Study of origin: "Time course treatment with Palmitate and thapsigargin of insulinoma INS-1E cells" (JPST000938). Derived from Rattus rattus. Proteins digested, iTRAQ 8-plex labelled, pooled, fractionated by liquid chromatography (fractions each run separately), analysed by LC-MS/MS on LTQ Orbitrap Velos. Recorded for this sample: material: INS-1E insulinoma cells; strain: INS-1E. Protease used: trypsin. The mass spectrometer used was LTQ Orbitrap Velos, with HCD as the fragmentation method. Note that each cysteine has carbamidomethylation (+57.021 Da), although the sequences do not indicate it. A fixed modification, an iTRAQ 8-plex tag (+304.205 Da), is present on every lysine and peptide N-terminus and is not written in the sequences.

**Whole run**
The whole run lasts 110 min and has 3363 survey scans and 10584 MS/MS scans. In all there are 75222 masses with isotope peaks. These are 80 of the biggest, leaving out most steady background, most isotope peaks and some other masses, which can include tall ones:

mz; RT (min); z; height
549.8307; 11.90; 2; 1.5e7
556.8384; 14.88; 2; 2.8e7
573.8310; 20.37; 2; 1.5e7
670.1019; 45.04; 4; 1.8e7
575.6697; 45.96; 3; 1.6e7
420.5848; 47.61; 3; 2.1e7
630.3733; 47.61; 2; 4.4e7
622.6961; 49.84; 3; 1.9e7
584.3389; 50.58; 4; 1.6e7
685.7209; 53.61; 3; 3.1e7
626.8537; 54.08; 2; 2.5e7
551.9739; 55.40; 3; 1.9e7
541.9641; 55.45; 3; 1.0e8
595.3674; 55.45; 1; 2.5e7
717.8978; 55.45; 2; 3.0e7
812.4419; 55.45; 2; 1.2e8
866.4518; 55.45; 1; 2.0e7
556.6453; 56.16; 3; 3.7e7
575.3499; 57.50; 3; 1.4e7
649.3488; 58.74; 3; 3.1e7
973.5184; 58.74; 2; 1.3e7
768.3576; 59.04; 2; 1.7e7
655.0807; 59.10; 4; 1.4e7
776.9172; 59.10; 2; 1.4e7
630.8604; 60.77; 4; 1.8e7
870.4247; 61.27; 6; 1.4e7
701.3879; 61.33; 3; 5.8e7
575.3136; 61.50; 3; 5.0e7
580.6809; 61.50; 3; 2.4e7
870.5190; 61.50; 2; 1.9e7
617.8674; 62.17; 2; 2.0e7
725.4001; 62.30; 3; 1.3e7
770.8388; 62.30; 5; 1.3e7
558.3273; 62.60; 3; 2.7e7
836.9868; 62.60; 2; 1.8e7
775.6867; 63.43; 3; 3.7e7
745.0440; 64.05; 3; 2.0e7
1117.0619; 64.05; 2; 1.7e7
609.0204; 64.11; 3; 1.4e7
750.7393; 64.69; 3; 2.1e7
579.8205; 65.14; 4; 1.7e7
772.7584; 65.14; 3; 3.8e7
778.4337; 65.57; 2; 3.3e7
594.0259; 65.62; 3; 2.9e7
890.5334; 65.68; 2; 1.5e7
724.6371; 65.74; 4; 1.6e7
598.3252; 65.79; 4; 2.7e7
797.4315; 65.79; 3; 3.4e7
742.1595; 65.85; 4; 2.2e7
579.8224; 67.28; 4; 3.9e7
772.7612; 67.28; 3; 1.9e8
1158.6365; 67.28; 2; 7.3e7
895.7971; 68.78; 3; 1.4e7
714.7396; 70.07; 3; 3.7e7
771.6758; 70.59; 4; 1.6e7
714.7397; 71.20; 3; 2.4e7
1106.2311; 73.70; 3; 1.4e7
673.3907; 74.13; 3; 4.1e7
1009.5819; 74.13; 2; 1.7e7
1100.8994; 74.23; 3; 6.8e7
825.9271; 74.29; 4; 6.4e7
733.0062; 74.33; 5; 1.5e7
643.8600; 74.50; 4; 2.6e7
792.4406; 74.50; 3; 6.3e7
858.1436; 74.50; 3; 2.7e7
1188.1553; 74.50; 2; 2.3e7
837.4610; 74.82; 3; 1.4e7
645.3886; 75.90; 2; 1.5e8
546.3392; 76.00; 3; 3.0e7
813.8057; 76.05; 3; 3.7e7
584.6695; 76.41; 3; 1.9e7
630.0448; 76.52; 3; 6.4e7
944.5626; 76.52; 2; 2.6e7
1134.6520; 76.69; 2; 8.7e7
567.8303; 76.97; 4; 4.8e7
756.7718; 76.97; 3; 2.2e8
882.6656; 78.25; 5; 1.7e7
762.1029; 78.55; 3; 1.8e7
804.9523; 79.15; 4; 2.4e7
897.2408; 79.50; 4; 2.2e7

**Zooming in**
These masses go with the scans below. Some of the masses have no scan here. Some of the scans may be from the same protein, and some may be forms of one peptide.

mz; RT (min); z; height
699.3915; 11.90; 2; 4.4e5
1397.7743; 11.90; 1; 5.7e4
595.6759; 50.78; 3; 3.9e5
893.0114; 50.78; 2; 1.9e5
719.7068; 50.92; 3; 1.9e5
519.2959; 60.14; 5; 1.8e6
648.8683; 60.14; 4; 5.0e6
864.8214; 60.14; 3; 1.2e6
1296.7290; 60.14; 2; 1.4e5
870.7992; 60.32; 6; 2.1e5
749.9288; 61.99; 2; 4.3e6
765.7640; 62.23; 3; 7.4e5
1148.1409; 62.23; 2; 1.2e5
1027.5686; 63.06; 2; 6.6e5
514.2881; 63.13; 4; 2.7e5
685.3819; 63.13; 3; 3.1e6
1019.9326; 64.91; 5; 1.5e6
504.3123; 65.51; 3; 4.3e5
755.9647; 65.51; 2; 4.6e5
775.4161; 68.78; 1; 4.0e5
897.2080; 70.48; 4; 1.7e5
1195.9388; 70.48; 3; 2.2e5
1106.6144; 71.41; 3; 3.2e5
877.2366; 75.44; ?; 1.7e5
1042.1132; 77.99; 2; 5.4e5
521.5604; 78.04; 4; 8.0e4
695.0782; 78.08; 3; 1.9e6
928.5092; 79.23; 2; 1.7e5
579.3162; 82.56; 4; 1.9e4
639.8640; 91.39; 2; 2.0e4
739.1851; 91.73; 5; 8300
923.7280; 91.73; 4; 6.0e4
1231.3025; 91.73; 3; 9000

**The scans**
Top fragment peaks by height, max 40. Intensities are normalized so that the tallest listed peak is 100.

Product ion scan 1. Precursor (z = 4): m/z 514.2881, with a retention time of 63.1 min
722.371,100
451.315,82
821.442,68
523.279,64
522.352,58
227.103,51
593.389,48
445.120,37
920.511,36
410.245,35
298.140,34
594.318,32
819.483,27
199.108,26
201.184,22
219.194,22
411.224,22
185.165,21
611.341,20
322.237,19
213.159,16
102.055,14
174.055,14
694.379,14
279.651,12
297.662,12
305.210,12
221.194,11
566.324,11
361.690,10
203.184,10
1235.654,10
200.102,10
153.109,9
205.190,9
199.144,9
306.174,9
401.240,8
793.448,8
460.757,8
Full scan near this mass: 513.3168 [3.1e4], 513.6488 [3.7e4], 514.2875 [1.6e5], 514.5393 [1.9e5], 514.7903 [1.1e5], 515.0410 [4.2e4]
Rank 1: W[+31.9898]AQVVLSDPEAAK (0.90)
Protein: Glucosylceramidase (Gba1, B2RYC9, Rattus norvegicus)
Fragment annotation: 102.055 (E immonium); 185.165 (internal VL-CO); 199.108 (internal PE-CO); 199.144 (internal VV); 200.102 (internal AQ); 213.159 (internal VL); 227.103 (internal PE); 298.140 (internal PEA); 305.210 (tag ion); 401.240 (y5-H2O 2+); 410.245 (y5 2+); 451.315 (y1); 522.352 (y2); 523.279 (b1); 566.324 (a2); 593.389 (y3); 594.318 (b2); 694.379 (a3); 722.371 (b3); 793.448 (a4); 819.483 (y5); 821.442 (b4); 920.511 (b5); 1235.654 (b8)

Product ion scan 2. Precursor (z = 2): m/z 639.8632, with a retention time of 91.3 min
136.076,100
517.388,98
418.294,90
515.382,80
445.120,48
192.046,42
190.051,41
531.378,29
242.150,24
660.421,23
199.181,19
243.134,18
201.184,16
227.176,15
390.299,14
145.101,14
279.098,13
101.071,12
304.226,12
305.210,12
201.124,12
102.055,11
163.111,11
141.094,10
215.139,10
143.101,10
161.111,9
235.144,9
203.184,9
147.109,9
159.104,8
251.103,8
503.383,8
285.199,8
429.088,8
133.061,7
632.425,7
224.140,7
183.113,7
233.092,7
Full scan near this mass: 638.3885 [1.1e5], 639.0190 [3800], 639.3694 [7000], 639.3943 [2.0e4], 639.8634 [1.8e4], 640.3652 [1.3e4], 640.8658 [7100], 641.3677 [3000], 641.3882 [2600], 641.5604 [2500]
Rank 1: no reliable match

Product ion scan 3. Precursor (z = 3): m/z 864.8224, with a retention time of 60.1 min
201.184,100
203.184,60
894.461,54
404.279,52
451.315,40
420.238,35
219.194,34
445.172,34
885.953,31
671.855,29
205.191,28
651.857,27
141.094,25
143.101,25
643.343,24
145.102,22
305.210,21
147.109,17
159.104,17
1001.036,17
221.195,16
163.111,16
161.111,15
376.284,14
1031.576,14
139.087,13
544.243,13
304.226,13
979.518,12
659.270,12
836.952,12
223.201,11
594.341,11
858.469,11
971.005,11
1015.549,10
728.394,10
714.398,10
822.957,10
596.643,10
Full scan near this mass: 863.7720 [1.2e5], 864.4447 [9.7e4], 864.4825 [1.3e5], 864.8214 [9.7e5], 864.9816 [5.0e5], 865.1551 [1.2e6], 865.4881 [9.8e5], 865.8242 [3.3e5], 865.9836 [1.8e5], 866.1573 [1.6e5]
Rank 1: DRVQVERDGLAEDLGALK (0.90)
Protein: Peripherin (Prph, P21807, Rattus norvegicus)
Fragment annotation: 305.210 (tag ion); 420.238 (b1); 451.315 (y1); 594.341 (b7 2+); 643.343 (b8-NH3 2+); 651.857 (b8 2+); 671.855 (b9-NH3 2+); 728.394 (b10-NH3 2+); 836.952 (b12 2+); 885.953 (b13-NH3 2+); 894.461 (b13 2+); 971.005 (b15-NH3 2+); 979.518 (b15 2+); 1031.576 (b6)

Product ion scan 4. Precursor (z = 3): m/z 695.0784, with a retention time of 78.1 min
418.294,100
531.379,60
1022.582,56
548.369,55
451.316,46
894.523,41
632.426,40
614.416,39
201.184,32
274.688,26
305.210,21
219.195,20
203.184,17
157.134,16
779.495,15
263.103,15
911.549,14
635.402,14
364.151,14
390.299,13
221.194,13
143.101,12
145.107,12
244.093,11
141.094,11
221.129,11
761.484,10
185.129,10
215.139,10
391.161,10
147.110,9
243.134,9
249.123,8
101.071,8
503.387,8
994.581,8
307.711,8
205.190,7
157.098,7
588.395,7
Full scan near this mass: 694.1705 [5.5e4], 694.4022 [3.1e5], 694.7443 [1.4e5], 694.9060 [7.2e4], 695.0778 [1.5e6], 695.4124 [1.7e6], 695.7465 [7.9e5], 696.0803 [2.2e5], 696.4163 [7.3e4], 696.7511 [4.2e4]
Rank 1: ILTFDQLALESPK (0.99)
Protein: Large ribosomal subunit protein eL18 (Rpl18, P12001, Rattus norvegicus)
Fragment annotation: 101.071 (Q immonium); 157.134 (internal LA-CO); 185.129 (internal LA); 215.139 (internal LT); 221.129 (internal TF-CO); 243.134 (internal LE); 244.093 (internal DQ); 249.123 (internal TF); 263.103 (internal FD); 274.688 (y2 2+); 305.210 (tag ion); 364.151 (internal TFD); 390.299 (a1); 391.161 (internal FDQ); 418.294 (b1); 451.316 (y1); 503.387 (a2); 531.379 (b2); 548.369 (y2); 614.416 (b3-H2O); 632.426 (b3); 635.402 (y3); 761.484 (b4-H2O); 779.495 (b4); 894.523 (b5); 994.581 (a6); 1022.582 (b6)

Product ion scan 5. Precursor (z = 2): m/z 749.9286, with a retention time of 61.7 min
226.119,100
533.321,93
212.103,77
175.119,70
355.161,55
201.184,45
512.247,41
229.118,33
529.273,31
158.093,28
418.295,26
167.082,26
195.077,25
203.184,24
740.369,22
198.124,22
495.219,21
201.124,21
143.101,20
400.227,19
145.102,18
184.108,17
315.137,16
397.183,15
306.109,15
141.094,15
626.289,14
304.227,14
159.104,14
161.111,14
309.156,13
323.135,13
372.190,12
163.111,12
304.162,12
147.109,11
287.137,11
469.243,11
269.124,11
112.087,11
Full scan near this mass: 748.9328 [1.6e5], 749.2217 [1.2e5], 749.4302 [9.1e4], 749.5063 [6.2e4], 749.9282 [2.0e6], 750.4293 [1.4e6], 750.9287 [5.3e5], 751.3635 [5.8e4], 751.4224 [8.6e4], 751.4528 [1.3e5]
Rank 1: IDIIPNPQER (0.99)
Protein: Heat shock protein HSP 90-beta (Hsp90ab1, P34058, Rattus norvegicus)
Fragment annotation: 112.087 (R-NH3 immonium); 158.093 (y1-NH3); 175.119 (y1); 287.137 (y2-NH3); 304.162 (y2); 309.156 (internal PNP); 355.161 (internal PQE); 418.295 (b1); 512.247 (y4-NH3); 529.273 (y4); 533.321 (b2); 626.289 (y5-NH3); 740.369 (y6)

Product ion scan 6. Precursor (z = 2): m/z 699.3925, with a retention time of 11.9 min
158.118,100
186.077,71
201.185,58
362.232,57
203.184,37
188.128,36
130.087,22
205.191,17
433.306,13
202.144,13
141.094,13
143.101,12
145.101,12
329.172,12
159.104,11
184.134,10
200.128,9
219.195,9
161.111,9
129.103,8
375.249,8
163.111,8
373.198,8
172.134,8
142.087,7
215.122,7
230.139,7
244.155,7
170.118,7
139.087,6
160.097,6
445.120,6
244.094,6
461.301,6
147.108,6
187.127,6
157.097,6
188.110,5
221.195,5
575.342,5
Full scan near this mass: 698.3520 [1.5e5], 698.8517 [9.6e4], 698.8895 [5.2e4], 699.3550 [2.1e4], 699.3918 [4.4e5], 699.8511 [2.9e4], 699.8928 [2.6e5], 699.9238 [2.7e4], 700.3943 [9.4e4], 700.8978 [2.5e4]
Rank 1: GVGGEAGDK (0.90)
Protein: C2 calcium-dependent domain containing 4C (C2cd4c, A0ABK0LDH7, Rattus norvegicus)
Fragment annotation: 362.232 (b1); 433.306 (a2); 461.301 (b2); 575.342 (b4)

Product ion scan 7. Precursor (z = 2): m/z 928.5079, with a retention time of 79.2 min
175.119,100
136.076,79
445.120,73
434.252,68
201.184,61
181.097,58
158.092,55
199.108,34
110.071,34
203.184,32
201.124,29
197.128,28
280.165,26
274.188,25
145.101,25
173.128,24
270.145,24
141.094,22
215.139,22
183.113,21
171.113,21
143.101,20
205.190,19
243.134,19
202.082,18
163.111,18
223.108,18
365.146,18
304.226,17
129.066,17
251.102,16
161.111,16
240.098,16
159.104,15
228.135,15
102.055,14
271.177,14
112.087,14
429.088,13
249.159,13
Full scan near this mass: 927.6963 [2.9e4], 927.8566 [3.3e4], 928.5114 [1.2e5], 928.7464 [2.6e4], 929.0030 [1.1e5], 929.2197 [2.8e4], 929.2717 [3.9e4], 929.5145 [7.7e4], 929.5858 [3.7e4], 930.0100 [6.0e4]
Rank 1: ELSSLNSYLEQLR (0.60); ELGCLARTASFAVR as its M+1 isotope (0.15)
Protein: Tripartite motif-containing protein 72 (Trim72, A0JPQ4, Rattus norvegicus), if the peptide is right
Fragment annotation under the best match: 102.055 (E immonium); 112.087 (R-NH3 immonium); 136.076 (Y immonium); 158.092 (y1-NH3); 175.119 (y1); 271.177 (y2-NH3); 365.146 (internal NSY); 434.252 (b1)

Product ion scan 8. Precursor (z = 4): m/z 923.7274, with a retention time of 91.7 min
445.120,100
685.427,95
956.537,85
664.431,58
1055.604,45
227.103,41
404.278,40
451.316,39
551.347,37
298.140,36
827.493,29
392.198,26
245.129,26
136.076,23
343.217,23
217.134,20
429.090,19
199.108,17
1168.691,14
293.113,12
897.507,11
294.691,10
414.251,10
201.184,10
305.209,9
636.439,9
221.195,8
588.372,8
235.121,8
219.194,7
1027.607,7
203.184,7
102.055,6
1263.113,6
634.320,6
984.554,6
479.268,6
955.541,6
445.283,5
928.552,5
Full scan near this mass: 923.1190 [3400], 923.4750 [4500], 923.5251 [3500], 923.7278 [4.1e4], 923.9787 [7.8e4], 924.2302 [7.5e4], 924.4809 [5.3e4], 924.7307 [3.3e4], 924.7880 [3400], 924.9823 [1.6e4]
Rank 1: VFLYEVIPEAPFFLECNSFTSPDPHK (0.90)
Protein: Coronin-7 (Coro7, O35828, Rattus norvegicus)
Fragment annotation: 102.055 (E immonium); 136.076 (Y immonium); 199.108 (internal PE-CO); 217.134 (internal PF-CO); 227.103 (internal PE); 235.121 (internal PH); 245.129 (internal PF); 293.113 (internal YE); 294.691 (y2 2+); 298.140 (internal PEA); 305.209 (tag ion); 343.217 (y3 2+); 392.198 (internal PFF); 404.278 (b1); 451.316 (y1); 551.347 (b2); 588.372 (y2); 634.320 (internal PFFLE); 636.439 (a3); 664.431 (b3); 685.427 (y3); 827.493 (b4); 897.507 (y5); 928.552 (a5); 956.537 (b5); 1027.607 (a6); 1055.604 (b6); 1168.691 (b7)

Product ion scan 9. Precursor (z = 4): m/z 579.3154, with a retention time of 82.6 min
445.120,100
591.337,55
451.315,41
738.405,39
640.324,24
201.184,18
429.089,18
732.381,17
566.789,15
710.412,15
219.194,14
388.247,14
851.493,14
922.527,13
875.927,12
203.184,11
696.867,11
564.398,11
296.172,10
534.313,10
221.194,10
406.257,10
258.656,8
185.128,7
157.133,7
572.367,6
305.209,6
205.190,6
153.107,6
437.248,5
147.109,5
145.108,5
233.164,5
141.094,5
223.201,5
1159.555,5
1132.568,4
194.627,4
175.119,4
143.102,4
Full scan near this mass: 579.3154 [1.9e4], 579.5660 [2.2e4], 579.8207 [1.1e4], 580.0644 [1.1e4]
Rank 1: TQGFLALFSGDTGEIK, carrying a sodium ion in place of a proton (+21.982 Da) at an undetermined site (0.90)
Protein: RuvB-like helicase (Ruvbl2, A0A8I6AAZ0, Rattus norvegicus)
Fragment annotation: 157.133 (internal LA-CO); 185.128 (internal LA); 305.209 (tag ion); 406.257 (b1); 451.315 (y1); 534.313 (b2); 564.398 (y2); 566.789 (y8 2+); 591.337 (b3); 640.324 (y9 2+); 696.867 (y10 2+); 710.412 (a4); 732.381 (y11 2+); 738.405 (b4); 851.493 (b5); 922.527 (b6); 1132.568 (y8)

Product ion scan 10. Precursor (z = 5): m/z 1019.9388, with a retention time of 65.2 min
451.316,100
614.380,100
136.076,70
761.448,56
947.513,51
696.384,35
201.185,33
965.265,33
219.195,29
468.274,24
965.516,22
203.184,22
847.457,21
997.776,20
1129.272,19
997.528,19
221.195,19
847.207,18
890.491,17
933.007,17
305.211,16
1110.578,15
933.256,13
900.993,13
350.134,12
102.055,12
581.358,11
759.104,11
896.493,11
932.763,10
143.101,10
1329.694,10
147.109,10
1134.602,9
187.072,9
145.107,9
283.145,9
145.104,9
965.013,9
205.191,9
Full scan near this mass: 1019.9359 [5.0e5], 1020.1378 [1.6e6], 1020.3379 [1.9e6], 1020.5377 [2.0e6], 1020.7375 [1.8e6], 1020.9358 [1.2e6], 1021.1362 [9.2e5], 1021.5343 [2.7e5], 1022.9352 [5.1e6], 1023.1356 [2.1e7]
Rank 1: YIDQEELNKTKPIW[+15.9949]TRNPDDITQEEYGEFYK (0.15); YIDQEELNKTKP[+15.9949]IWTRNPDDITQEEYGEFYK (0.10); YIDQEELNKTKPIWTRNP[+15.9949]DDITQEEYGEFYK (0.10)
Protein: Heat shock protein HSP 90-beta (Hsp90ab1, P34058, Rattus norvegicus), if the peptide is right
Fragment annotation under the best match: 102.055 (E immonium); 136.076 (Y immonium); 187.072 (internal GE); 305.211 (tag ion); 350.134 (internal EYG); 451.316 (y1); 468.274 (b1); 581.358 (b2); 614.380 (y2); 696.384 (b3); 759.104 (b11 3+); 761.448 (y3); 890.491 (y4); 947.513 (y5); 1110.578 (y6); 1129.272 (b20 3+)

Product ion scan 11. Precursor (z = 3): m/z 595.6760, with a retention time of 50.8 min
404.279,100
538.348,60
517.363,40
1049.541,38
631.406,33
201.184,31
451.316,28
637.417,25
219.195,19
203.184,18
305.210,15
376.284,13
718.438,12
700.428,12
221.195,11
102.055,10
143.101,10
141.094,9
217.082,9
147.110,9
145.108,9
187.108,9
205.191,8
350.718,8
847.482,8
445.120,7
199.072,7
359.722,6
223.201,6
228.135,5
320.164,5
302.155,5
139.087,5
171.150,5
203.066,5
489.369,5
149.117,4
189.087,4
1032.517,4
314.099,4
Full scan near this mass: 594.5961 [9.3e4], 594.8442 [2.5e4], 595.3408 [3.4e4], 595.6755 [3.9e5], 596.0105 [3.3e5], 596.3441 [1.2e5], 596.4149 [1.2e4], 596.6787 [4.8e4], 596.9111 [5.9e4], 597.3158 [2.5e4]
Rank 1: VLNSESDVVSK (0.99)
Protein: Sulfhydryl oxidase 1 (Qsox1, Q6IUU3, Rattus norvegicus)
Fragment annotation: 102.055 (E immonium); 187.108 (internal VS); 189.087 (internal SE-CO); 199.072 (internal SE-H2O); 203.066 (internal SD); 217.082 (internal SE); 228.135 (internal LN); 305.210 (tag ion); 376.284 (a1); 404.279 (b1); 451.316 (y1); 489.369 (a2); 517.363 (b2); 538.348 (y2); 631.406 (b3); 637.417 (y3); 700.428 (b4-H2O); 718.438 (b4); 847.482 (b5); 1032.517 (b7-NH3); 1049.541 (b7)

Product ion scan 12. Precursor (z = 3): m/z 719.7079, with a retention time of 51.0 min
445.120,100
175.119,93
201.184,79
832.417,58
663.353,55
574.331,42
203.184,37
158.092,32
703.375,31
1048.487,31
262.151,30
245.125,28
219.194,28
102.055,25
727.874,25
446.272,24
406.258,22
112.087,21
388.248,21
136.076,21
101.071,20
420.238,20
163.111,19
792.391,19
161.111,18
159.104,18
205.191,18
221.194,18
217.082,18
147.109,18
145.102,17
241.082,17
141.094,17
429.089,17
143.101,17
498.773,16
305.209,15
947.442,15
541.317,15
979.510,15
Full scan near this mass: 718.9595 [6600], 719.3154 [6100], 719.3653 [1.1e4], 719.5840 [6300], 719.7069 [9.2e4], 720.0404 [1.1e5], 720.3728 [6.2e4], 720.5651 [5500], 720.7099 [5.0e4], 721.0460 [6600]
Rank 1: TFRETGITDEEQAISR (0.99)
Protein: Ubiquitin carboxyl-terminal hydrolase 25 (Usp25, A0A8I5ZPF8, Rattus norvegicus)
Fragment annotation: 101.071 (Q immonium); 102.055 (E immonium); 112.087 (R-NH3 immonium); 158.092 (y1-NH3); 175.119 (y1); 217.082 (internal TD); 245.125 (y2-NH3); 262.151 (y2); 305.209 (tag ion); 406.258 (b1); 446.272 (y4); 498.773 (b6 2+); 574.331 (y5); 663.353 (b9 2+); 703.375 (y6); 727.874 (b10 2+); 792.391 (b11 2+); 832.417 (y7); 947.442 (y8); 979.510 (b6-NH3); 1048.487 (y9)

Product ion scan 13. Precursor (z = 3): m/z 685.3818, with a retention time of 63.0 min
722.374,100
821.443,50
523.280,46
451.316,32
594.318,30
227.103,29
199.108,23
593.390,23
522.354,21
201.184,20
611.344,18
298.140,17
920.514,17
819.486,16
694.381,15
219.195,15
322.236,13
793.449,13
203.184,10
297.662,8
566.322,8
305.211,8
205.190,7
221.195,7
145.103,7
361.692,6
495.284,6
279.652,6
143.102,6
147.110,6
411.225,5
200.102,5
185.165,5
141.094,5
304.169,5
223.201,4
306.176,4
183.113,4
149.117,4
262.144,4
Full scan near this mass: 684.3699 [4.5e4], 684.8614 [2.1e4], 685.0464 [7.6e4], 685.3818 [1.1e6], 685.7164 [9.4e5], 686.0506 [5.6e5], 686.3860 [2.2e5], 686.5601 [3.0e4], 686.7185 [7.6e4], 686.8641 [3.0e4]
Same neutral mass as scan 1, in a different charge state and at about the same time. Shared peaks include that scan's b2, b3, b4, b5, y1, y2, y3 and y5.
Rank 1: W[+31.9898]AQVVLSDPEAAK (0.90)
Protein: Glucosylceramidase (Gba1, B2RYC9, Rattus norvegicus)
Fragment annotation: 199.108 (internal PE-CO); 200.102 (internal AQ); 227.103 (internal PE); 298.140 (internal PEA); 305.211 (tag ion); 451.316 (y1); 495.284 (a1); 522.354 (y2); 523.280 (b1); 566.322 (a2); 593.390 (y3); 594.318 (b2); 694.381 (a3); 722.374 (b3); 793.449 (a4); 819.486 (y5); 821.443 (b4); 920.514 (b5)

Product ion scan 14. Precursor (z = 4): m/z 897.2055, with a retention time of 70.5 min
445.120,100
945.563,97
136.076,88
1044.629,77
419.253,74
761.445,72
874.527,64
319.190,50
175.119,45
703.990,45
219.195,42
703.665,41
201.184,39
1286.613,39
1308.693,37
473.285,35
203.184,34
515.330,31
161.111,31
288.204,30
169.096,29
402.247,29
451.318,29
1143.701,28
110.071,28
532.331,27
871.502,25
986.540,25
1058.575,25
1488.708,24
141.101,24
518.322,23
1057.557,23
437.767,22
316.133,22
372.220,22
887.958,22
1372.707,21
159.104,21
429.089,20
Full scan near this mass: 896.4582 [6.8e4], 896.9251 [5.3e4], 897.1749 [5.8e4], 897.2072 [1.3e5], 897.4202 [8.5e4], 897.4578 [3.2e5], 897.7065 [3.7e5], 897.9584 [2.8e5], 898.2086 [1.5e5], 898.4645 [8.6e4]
Rank 1: NITQIAVVM[+15.9949]GSCTAGGAYVPAM[+15.9949]ADENIIVQR (0.90)
Protein: Methylcrotonoyl-CoA carboxylase beta chain, mitochondrial (Mccc2, Q5XIT9, Rattus norvegicus)
Fragment annotation: 136.076 (Y immonium); 141.101 (internal PA-CO); 169.096 (internal PA); 175.119 (y1); 316.133 (internal PAM[+15.9949]); 402.247 (y3); 419.253 (b1); 515.330 (y4); 532.331 (b2); 761.445 (b4); 871.502 (y7); 874.527 (b5); 945.563 (b6); 986.540 (y8); 1044.629 (b7); 1057.557 (y9); 1058.575 (y9 13C); 1143.701 (b8); 1308.693 (y12-CH4SO); 1372.707 (y12)

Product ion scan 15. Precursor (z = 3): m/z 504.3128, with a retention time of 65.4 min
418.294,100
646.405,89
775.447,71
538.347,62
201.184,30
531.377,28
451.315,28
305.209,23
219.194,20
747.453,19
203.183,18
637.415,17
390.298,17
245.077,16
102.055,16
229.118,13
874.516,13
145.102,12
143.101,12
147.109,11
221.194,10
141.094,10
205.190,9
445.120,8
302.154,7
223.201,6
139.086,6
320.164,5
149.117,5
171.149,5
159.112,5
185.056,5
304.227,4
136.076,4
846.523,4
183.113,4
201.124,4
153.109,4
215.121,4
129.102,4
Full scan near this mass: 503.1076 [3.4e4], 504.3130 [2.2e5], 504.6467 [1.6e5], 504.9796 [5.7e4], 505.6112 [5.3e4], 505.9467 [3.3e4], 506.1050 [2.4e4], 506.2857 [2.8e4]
Rank 1: IIDEVVSK (0.99)
Protein: BAG family molecular chaperone regulator 2 (Bag2, B0BN74, Rattus norvegicus)
Fragment annotation: 102.055 (E immonium); 201.124 (internal ID-CO); 229.118 (internal ID); 245.077 (internal DE); 305.209 (tag ion); 390.298 (a1); 418.294 (b1); 451.315 (y1); 531.377 (b2); 538.347 (y2); 637.415 (y3); 646.405 (b3); 747.453 (a4); 775.447 (b4); 846.523 (a5); 874.516 (b5)

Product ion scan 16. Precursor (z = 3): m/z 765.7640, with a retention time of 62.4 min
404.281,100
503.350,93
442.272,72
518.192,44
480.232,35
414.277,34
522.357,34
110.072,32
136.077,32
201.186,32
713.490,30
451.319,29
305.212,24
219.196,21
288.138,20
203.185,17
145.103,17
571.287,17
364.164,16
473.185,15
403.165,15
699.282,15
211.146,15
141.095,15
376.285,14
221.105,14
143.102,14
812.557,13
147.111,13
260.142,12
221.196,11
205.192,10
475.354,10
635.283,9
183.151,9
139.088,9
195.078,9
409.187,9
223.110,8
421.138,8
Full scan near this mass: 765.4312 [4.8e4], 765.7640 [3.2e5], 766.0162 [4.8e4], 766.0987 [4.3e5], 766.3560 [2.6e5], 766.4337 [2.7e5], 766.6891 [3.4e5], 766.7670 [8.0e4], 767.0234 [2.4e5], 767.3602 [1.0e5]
Rank 1: VVPLVQM[+15.9949]GETDANVAK (0.90)
Protein: Metabolism of cobalamin associated B (Mmab, A0ABK0L5G5, Rattus norvegicus)
Fragment annotation: 305.212 (tag ion); 376.285 (a1); 404.281 (b1); 451.319 (y1); 475.354 (a2); 503.350 (b2); 522.357 (y2); 713.490 (b4); 812.557 (b5)

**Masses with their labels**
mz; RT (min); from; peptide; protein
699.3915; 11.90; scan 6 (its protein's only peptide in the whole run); GVGGEAGDK; C2cd4c (rests on one peptide)
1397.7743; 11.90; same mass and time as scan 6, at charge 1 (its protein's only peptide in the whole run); GVGGEAGDK; C2cd4c (rests on one peptide)
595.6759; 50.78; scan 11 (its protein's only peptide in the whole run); VLNSESDVVSK; Qsox1 (rests on one peptide)
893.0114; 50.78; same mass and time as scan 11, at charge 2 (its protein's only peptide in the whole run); VLNSESDVVSK; Qsox1 (rests on one peptide)
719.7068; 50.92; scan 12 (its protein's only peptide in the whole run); TFRETGITDEEQAISR; Usp25 (rests on one peptide)
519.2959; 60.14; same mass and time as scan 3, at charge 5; DRVQVERDGLAEDLGALK; Prph
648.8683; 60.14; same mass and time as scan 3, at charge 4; DRVQVERDGLAEDLGALK; Prph
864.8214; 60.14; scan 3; DRVQVERDGLAEDLGALK; Prph
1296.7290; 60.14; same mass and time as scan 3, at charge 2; DRVQVERDGLAEDLGALK; Prph
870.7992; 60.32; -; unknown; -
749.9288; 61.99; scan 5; IDIIPNPQER; Hsp90ab1
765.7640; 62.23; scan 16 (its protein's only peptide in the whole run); VVPLVQM[+15.9949]GETDANVAK; Mmab (rests on one peptide)
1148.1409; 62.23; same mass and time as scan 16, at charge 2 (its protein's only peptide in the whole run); VVPLVQM[+15.9949]GETDANVAK; Mmab (rests on one peptide)
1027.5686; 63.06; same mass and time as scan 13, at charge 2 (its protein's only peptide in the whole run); W[+31.9898]AQVVLSDPEAAK; Gba1 (rests on one peptide)
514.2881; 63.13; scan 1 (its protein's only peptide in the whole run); W[+31.9898]AQVVLSDPEAAK; Gba1 (rests on one peptide)
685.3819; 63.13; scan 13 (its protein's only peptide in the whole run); W[+31.9898]AQVVLSDPEAAK; Gba1 (rests on one peptide)
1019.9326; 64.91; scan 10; YIDQEELNKTKPIW[+15.9949]TRNPDDITQEEYGEFYK (only a guess); Hsp90ab1, if the peptide is right
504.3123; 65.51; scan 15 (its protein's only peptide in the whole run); IIDEVVSK; Bag2 (rests on one peptide)
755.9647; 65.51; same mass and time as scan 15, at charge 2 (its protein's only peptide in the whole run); IIDEVVSK; Bag2 (rests on one peptide)
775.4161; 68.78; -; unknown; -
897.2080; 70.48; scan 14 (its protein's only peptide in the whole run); NITQIAVVM[+15.9949]GSCTAGGAYVPAM[+15.9949]ADENIIVQR; Mccc2 (rests on one peptide)
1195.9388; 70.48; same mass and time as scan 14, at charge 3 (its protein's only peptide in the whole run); NITQIAVVM[+15.9949]GSCTAGGAYVPAM[+15.9949]ADENIIVQR; Mccc2 (rests on one peptide)
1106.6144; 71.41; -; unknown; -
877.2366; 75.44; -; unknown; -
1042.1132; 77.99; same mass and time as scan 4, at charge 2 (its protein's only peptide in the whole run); ILTFDQLALESPK; Rpl18 (rests on one peptide)
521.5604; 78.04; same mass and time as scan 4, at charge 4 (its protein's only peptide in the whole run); ILTFDQLALESPK; Rpl18 (rests on one peptide)
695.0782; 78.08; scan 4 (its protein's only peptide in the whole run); ILTFDQLALESPK; Rpl18 (rests on one peptide)
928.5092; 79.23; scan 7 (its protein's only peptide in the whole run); ELSSLNSYLEQLR (uncertain); Trim72, if the peptide is right (rests on one peptide)
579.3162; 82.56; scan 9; TQGFLALFSGDTGEIK and a sodium ion in place of a proton (+21.982 Da), position not fixed by the fragments; Ruvbl2
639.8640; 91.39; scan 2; unknown; -
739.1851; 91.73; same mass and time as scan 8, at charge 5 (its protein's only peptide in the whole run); VFLYEVIPEAPFFLECNSFTSPDPHK; Coro7 (rests on one peptide)
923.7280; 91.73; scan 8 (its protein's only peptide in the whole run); VFLYEVIPEAPFFLECNSFTSPDPHK; Coro7 (rests on one peptide)
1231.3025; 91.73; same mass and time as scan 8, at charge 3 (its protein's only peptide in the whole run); VFLYEVIPEAPFFLECNSFTSPDPHK; Coro7 (rests on one peptide)